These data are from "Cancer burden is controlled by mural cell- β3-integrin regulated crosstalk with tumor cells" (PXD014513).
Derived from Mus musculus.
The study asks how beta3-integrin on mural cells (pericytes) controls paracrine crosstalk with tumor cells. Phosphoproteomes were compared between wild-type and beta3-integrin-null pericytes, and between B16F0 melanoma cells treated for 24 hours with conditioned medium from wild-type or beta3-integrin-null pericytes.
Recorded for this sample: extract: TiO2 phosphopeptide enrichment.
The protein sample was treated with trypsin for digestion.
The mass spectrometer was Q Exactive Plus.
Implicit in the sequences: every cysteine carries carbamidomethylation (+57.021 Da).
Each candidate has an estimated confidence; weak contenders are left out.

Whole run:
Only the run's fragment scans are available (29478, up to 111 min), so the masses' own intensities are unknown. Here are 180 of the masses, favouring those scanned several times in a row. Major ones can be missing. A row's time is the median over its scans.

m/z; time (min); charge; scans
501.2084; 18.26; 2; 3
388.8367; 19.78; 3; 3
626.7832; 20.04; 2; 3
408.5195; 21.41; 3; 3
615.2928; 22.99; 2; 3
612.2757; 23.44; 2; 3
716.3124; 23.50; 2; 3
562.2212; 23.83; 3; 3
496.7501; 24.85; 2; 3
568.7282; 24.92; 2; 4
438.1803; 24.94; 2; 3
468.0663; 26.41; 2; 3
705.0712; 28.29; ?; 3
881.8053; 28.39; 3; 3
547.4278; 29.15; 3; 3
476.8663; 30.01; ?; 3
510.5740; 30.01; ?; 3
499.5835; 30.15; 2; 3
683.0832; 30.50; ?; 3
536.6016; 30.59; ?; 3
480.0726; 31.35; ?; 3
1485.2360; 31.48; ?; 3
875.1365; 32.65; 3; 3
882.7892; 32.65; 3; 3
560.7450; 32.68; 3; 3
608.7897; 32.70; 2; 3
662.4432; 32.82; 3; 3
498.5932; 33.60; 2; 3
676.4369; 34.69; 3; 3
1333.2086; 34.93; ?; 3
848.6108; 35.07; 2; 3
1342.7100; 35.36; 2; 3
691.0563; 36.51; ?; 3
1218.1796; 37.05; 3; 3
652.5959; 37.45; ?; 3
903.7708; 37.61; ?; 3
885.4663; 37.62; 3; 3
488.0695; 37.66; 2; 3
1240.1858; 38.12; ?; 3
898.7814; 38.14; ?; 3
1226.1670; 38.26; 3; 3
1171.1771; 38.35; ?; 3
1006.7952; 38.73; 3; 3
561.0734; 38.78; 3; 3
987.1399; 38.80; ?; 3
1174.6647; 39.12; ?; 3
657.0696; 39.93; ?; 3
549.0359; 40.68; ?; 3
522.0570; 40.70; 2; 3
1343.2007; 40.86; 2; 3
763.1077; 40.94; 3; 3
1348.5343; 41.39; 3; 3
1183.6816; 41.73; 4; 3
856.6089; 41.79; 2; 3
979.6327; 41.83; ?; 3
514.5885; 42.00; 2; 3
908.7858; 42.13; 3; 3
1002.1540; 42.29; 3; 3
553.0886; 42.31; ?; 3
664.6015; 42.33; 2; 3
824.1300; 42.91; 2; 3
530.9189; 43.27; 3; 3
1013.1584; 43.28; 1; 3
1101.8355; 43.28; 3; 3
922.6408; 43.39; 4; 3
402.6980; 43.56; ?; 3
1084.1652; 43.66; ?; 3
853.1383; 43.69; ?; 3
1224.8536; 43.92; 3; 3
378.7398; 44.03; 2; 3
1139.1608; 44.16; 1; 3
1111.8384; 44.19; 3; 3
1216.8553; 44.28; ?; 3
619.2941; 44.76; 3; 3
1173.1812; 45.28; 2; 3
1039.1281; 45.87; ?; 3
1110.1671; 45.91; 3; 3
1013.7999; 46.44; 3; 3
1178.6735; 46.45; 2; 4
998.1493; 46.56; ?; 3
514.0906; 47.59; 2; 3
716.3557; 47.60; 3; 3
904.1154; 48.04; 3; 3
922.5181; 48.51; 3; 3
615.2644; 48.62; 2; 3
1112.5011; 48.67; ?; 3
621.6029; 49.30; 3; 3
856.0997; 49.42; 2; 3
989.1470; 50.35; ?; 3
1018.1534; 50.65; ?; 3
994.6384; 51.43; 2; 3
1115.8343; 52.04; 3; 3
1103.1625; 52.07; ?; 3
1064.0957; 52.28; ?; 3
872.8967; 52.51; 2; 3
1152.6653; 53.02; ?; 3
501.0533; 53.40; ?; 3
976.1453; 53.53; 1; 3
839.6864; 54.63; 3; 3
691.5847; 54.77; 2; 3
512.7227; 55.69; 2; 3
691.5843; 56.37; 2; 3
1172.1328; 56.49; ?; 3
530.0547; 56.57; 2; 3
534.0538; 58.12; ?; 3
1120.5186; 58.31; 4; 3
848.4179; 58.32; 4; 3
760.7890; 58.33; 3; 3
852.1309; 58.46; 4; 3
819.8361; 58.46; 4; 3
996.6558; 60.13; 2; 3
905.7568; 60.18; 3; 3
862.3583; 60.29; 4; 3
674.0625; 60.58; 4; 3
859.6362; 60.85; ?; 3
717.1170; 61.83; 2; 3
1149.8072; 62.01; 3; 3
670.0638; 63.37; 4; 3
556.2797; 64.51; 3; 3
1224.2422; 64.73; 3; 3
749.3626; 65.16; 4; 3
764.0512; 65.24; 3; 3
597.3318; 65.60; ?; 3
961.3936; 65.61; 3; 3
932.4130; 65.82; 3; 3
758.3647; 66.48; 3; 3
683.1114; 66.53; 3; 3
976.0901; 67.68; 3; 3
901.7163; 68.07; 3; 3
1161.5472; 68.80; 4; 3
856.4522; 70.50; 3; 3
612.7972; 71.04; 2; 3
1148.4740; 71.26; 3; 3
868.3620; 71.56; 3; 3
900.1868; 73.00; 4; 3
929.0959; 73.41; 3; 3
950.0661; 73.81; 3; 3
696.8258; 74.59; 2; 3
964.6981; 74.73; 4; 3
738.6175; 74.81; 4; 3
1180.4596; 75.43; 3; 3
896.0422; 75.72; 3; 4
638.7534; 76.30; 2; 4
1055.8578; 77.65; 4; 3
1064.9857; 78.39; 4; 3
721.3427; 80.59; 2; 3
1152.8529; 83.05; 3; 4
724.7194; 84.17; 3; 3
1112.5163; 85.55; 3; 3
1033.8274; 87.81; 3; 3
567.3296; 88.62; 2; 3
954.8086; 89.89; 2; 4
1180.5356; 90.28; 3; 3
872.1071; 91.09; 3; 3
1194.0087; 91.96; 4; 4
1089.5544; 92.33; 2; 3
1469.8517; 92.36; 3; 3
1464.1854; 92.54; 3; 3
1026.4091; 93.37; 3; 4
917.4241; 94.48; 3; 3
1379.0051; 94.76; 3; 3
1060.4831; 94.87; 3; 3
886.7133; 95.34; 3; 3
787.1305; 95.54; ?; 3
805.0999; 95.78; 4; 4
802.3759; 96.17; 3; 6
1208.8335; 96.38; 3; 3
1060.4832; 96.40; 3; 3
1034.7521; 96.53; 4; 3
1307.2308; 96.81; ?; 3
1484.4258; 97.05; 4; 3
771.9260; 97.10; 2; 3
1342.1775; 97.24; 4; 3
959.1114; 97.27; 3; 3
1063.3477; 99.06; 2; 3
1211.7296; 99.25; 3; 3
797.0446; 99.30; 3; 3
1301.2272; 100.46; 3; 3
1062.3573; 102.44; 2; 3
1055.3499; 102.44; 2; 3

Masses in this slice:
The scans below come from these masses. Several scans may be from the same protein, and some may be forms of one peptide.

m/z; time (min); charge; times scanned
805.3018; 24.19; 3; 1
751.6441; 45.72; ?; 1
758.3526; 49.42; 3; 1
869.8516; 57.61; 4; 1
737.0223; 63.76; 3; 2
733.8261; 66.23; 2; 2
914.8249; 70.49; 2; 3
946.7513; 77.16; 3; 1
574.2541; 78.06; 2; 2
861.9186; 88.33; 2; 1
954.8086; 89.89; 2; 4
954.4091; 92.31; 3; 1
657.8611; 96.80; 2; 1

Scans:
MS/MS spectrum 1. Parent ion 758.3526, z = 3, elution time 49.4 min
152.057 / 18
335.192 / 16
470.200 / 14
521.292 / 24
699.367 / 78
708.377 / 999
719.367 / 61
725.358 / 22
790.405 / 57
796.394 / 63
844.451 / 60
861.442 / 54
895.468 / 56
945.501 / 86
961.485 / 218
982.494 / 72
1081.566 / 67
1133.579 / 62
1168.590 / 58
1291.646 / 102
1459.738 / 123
Putative peptide: SS(ph)PPVEHPAGTSTTDNDVIIR
P(correct): 65%
Lower-ranked matches: S(ph)SPPVEHPAGTSTTDNDVIIR (prob. 25%)
Protein: Ankycorbin (Rai14, Q9EP71)
Assigned peaks (best match):
- y7, 844.45
- y8, 945.50
- y10, 1133.58
- y12, 1291.65
- y14, 1459.74
- y18++, 961.49

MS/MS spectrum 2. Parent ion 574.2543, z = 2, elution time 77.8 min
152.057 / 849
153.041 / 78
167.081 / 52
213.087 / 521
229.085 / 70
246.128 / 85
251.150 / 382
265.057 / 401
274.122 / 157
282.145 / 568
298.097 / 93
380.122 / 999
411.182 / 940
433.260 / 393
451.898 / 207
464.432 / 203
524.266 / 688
Putative peptide: LHCLPFPS(ph)P
P(correct): 99%
Protein: Melanoregulin (Mreg, Q6NVG5)
Assigned peaks:
- y3, 380.12
- b2, 251.15
- b3, 411.18
- b4, 524.27
- y2-H2O, 265.06
- y3-H3PO4, 282.15
- internal CL-CO, 246.13
- internal CL, 274.12
- internal HC, 298.10

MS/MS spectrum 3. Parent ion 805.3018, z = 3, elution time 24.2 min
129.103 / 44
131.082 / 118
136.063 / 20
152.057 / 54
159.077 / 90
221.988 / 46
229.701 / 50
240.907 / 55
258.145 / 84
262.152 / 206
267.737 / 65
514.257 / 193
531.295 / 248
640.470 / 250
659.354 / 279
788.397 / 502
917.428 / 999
Putative peptide: SAS(ph)N(deam)GS(ph)KTDTEEEEEQQQQK
P(correct): 75%
Protein: Transcription factor 20 (Tcf20, Q9EPQ8), if the peptide is right
Assigned peaks:
- y4, 531.30
- y5, 659.35
- y6, 788.40
- y7, 917.43
- b2, 159.08
- y1-H2O, 129.10
- y2-NH3, 258.15
- a2, 131.08

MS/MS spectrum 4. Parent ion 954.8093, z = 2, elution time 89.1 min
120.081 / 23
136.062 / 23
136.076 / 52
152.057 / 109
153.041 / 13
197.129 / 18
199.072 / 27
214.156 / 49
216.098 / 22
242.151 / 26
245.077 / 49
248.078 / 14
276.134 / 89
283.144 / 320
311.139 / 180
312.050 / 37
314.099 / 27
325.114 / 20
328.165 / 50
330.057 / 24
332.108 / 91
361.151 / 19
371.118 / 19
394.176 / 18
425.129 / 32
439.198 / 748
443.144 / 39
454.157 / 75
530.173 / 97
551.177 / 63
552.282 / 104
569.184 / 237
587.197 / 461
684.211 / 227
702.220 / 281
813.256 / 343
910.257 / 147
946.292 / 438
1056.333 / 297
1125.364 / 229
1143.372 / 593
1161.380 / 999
Putative peptide: YFQIS(ph)QDEDGSES(ph)ED
P(correct): 50%
Lower-ranked matches: YFQISQDEDGS(ph)ES(ph)ED (prob. 25%); YFQIS(ph)QDEDGS(ph)ESED (prob. 15%)
Protein: Ribosomal protein eL22-like 1 (Rpl22l1, Q9D7S7)
Assigned peaks (best match):
- b2, 311.14
- b3, 439.20
- b4, 552.28
- y2-H2O, 245.08
- y3-H3PO4, 332.11
- a2, 283.14
- prec-NH3++, 946.29
- immonium F, 120.08
- immonium Y, 136.08

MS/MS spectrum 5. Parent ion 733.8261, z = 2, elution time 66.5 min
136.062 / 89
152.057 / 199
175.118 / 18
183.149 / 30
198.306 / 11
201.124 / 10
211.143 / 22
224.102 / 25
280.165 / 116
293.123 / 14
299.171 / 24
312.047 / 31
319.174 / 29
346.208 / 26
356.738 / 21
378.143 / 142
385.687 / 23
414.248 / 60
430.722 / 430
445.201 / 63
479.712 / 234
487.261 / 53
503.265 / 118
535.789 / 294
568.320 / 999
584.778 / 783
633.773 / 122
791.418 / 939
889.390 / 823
Putative peptide: LSPLS(ph)PGS(ph)PGPAAR
P(correct): 99%
Protein: Zinc finger protein AEBP2 (Aebp2, Q9Z248)
Assigned peaks:
- y1, 175.12
- y4, 414.25
- y6, 568.32
- y9, 889.39
- y9++, 445.20
- y12++, 633.77
- b2, 201.12
- y7-H3PO4++, 319.17
- y9-H3PO4, 791.42
- y10-H3PO4++, 479.71
- y12-H3PO4++, 584.78
- b3-H2O, 280.17
- internal PL-CO, 183.15
- internal PL, 211.14
- internal PLS(ph), 378.14

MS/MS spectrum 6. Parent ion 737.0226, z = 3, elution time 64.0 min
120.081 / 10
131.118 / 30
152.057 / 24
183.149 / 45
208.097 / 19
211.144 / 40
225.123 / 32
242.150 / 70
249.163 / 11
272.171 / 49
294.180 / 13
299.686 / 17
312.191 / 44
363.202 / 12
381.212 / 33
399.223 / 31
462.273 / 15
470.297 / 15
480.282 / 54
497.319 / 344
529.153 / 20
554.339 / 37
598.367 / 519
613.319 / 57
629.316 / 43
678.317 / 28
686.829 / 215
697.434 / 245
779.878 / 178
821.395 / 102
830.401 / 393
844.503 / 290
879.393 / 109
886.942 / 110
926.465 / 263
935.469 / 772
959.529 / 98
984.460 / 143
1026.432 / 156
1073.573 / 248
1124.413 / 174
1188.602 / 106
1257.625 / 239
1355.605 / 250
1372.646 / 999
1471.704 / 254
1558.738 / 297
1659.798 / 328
Putative peptide: LQPLTSVDS(ph)DNDFVTPKPR
P(correct): 99%
Protein: Condensin complex subunit 1 (Ncapd2, Q8K2Z4)
Assigned peaks:
- y2, 272.17
- y4, 497.32
- y4++, 249.16
- y5, 598.37
- y5++, 299.69
- y6, 697.43
- y7, 844.50
- y8, 959.53
- y9, 1073.57
- y10, 1188.60
- y11, 1355.61
- y15++, 879.39
- y17++, 984.46
- b2, 242.15
- y11-H3PO4, 1257.63
- y11-H3PO4++, 629.32
- y12-H3PO4, 1372.65
- y12-H3PO4++, 686.83
- y13-H3PO4, 1471.70
- y14-H3PO4, 1558.74
- y14-H3PO4++, 779.88
- y15-H3PO4, 1659.80
- y15-H3PO4++, 830.40
- y16-H3PO4++, 886.94
- y17-H3PO4++, 935.47
- b2-NH3, 225.12
- internal PL-CO, 183.15
- internal PL, 211.14
- internal PLT-H2O, 294.18
- internal PLT, 312.19
- internal PLTS, 399.22
- internal PLTSVD, 613.32
- immonium F, 120.08

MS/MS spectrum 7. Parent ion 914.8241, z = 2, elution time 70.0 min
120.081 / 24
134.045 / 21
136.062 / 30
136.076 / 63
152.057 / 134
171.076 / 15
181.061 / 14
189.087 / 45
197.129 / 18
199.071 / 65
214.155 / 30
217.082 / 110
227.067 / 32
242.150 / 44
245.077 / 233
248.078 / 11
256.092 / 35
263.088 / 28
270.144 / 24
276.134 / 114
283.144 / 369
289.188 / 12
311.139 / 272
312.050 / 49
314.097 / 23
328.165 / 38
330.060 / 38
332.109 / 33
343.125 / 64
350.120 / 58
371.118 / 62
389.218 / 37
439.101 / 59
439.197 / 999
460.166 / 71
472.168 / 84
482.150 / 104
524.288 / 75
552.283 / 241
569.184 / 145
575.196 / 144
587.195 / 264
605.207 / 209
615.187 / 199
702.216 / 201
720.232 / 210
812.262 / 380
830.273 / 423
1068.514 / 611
Putative peptide: YFQISQDEDGS(ph)ESED
P(correct): 90%
Lower-ranked matches: YFQIS(ph)QDEDGSESED (prob. 5%)
Protein: Ribosomal protein eL22-like 1 (Rpl22l1, Q9D7S7)
Assigned peaks (best match):
- y1, 134.05
- y2, 263.09
- y3, 350.12
- b2, 311.14
- b3, 439.20
- b4, 552.28
- y2-H2O, 245.08
- y3-H2O, 332.11
- y6-H3PO4, 605.21
- y7-H3PO4, 720.23
- a2, 283.14
- a4, 524.29
- internal ES-CO, 189.09
- internal ES-H2O, 199.07
- internal QI-CO, 214.16
- internal ES, 217.08
- internal QI, 242.15
- internal FQ, 276.13
- internal FQI, 389.22
- internal SQDE, 460.17
- immonium F, 120.08
- immonium Y, 136.08

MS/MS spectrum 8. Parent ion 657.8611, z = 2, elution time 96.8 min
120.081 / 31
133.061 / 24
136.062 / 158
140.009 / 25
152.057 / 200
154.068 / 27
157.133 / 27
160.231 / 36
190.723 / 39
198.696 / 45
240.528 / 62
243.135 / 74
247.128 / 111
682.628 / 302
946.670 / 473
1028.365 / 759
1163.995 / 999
Putative peptide: ELIEIISGAAALD
P(correct): 25%
Protein: ATP synthase F(1) complex subunit gamma, mitochondrial (Atp5f1c, Q91VR2), if the peptide is right
Assigned peaks:
- y2, 247.13
- b2, 243.14

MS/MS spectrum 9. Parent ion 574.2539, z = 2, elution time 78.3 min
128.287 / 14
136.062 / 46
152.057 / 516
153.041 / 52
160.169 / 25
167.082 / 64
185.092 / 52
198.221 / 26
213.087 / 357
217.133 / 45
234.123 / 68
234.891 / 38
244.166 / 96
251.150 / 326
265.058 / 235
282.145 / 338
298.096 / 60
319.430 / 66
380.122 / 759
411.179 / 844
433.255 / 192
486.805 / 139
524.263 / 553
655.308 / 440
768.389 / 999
Same precursor as scan 2. Shared peaks include that scan's b2, b3, b4 and y3.
Putative peptide: LHCLPFPS(ph)P
P(correct): 99%
Protein: Melanoregulin (Mreg, Q6NVG5)
Assigned peaks:
- y3, 380.12
- b2, 251.15
- b3, 411.18
- b4, 524.26
- b6, 768.39
- y2-H3PO4, 185.09
- y2-H2O, 265.06
- y3-H3PO4, 282.15
- internal HC, 298.10

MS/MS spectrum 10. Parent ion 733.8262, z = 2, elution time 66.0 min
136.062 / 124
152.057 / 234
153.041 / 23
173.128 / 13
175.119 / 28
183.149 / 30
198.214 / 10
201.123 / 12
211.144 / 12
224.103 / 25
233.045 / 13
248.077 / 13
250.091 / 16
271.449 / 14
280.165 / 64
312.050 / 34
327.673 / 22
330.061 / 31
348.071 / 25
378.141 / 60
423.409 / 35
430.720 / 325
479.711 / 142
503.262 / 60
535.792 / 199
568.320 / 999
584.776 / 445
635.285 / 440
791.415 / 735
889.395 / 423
Same precursor as scan 5. Shared peaks include that scan's b2, y1, y6 and y9.
Putative peptide: LSPLS(ph)PGS(ph)PGPAAR
P(correct): 90%
Protein: Zinc finger protein AEBP2 (Aebp2, Q9Z248)
Assigned peaks:
- y1, 175.12
- y6, 568.32
- y9, 889.40
- b2, 201.12
- y9-H3PO4, 791.42
- y10-H3PO4++, 479.71
- y12-H3PO4++, 584.78
- b3-H2O, 280.17
- a2, 173.13
- internal PL-CO, 183.15
- internal PL, 211.14
- internal PLS(ph), 378.14

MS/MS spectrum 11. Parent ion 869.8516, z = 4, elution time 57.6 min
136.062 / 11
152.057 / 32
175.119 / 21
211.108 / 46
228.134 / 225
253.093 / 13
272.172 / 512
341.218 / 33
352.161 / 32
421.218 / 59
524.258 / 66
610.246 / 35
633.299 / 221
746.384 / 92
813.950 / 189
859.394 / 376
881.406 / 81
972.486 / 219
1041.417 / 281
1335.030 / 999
Putative peptide: VQIPVS(ph)HPDPEPVSDNEDDS(ph)YDEEVHDPR
P(correct): 20%
Lower-ranked matches: VQIPVS(ph)HPDPEPVS(ph)DNEDDSYDEEVHDPR (prob. 20%); VQIPVSHPDPEPVS(ph)DNEDDS(ph)YDEEVHDPR (prob. 10%)
Protein: Tight junction protein 1 (Tjp1, P39447), if the peptide is right
Assigned peaks (best match):
- y1, 175.12
- y2, 272.17
- y4, 524.26
- y7, 881.41
- b2, 228.13
- b3, 341.22
- b2-NH3, 211.11
- internal VHD, 352.16

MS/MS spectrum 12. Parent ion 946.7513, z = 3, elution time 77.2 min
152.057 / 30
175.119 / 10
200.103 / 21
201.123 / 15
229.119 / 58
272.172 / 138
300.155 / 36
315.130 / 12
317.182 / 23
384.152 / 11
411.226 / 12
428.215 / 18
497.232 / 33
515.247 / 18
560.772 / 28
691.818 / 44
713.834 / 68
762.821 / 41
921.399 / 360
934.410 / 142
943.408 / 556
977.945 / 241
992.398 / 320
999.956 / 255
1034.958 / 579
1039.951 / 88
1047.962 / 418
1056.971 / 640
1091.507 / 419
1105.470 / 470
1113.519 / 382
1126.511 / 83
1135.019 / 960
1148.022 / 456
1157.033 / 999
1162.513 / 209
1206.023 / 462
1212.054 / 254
Putative peptide: LDAQSLNLSQEDFDRYMSGQTS(ph)PR
P(correct): 50%
Lower-ranked matches: LDAQSLNLSQEDFDRYMS(ph)GQTSPR (prob. 30%); LDAQSLNLSQEDFDRYMSGQT(ph)SPR (prob. 5%)
Protein: Rab5 GDP/GTP exchange factor (Rabgef1, Q9JM13)
Assigned peaks (best match):
- y1, 175.12
- y2, 272.17
- y12++, 762.82
- y16++, 992.40
- y19++, 1162.51
- y20++, 1206.02
- b2, 229.12
- b3, 300.16
- b4, 428.22
- b5, 515.25
- y12-H3PO4++, 713.83
- y16-H3PO4++, 943.41
- y17-H3PO4++, 999.96
- y18-H3PO4++, 1056.97
- y19-H3PO4++, 1113.52
- y20-H3PO4++, 1157.03
- b5-H2O, 497.23
- a2, 201.12
- internal AQ, 200.10
- internal DAQ, 315.13

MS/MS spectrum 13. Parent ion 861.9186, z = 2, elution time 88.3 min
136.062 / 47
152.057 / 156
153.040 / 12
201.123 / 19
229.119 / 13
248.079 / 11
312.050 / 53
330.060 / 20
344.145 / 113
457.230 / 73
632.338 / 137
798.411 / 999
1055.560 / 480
Putative peptide: DLDLLASVPS(ph)PSSVSR
P(correct): 85%
Protein: Stromal membrane-associated protein 2 (Smap2, Q7TN29)
Assigned peaks:
- y6, 632.34
- b2, 229.12
- b3, 344.15
- b4, 457.23
- y8-H3PO4, 798.41
- y11-H3PO4, 1055.56
- a2, 201.12

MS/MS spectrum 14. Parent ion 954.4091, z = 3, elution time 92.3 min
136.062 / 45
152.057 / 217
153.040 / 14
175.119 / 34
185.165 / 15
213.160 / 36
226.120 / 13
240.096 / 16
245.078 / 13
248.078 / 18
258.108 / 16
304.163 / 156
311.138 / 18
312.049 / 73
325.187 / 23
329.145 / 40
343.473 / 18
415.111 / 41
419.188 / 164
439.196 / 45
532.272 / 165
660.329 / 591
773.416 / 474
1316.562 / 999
Putative peptide: LVAEQVMGDEFDLDS(ph)DDELQIDER
P(correct): 90%
Protein: Histone lysine demethylase PHF8 (Phf8, Q80TJ7)
Assigned peaks:
- y1, 175.12
- y2, 304.16
- y3, 419.19
- y4, 532.27
- y5, 660.33
- y6, 773.42
- b2, 213.16
- a2, 185.17
- internal EQ-H2O, 240.10
- internal DE, 245.08
- internal EQ, 258.11
- internal AEQ, 329.15

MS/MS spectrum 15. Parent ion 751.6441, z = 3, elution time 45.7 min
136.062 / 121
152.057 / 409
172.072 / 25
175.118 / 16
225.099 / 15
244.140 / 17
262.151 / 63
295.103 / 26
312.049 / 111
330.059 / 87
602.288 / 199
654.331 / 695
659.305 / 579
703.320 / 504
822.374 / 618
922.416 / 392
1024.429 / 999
Putative peptide: GNAS(ph)PGAAAHDSISDYGPQDSR
P(correct): 90%
Protein: Transcription factor 20 (Tcf20, Q9EPQ8)
Assigned peaks:
- y1, 175.12
- y2, 262.15
- y5, 602.29
- y6, 659.31
- y7, 822.37
- y9, 1024.43
- y18++, 922.42
- b2, 172.07
- y2-H2O, 244.14
- b3-H2O, 225.10

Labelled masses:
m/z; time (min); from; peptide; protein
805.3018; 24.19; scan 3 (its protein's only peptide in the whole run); SAS(ph)N(deam)GS(ph)KTDTEEEEEQQQQK (uncertain); Tcf20, if the peptide is right (rests on one peptide)
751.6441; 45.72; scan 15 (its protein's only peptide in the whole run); GNAS(ph)PGAAAHDSISDYGPQDSR; Tcf20 (rests on one peptide)
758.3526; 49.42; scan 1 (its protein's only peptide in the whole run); SS(ph)PPVEHPAGTSTTDNDVIIR (site uncertain); Rai14 (rests on one peptide)
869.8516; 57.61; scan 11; VQIPVS(ph)HPDPEPVSDNEDDS(ph)YDEEVHDPR (only a guess); Tjp1, if the peptide is right
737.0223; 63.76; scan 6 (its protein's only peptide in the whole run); LQPLTSVDS(ph)DNDFVTPKPR; Ncapd2 (rests on one peptide)
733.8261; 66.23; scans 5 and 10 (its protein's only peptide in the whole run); LSPLS(ph)PGS(ph)PGPAAR; Aebp2 (rests on one peptide)
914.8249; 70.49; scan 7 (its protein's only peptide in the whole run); YFQISQDEDGS(ph)ESED (site uncertain); Rpl22l1 (rests on one peptide)
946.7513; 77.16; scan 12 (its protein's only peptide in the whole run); LDAQSLNLSQEDFDRYMSGQTS(ph)PR (site uncertain); Rabgef1 (rests on one peptide)
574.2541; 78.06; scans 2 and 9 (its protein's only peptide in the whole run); LHCLPFPS(ph)P; Mreg (rests on one peptide)
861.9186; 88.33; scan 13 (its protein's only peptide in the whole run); DLDLLASVPS(ph)PSSVSR; Smap2 (rests on one peptide)
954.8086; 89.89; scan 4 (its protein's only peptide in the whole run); YFQIS(ph)QDEDGSES(ph)ED (site uncertain); Rpl22l1 (rests on one peptide)
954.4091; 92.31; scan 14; LVAEQVMGDEFDLDS(ph)DDELQIDER; Phf8
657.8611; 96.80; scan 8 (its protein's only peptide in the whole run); ELIEIISGAAALD (only a guess); Atp5f1c, if the peptide is right (rests on one peptide)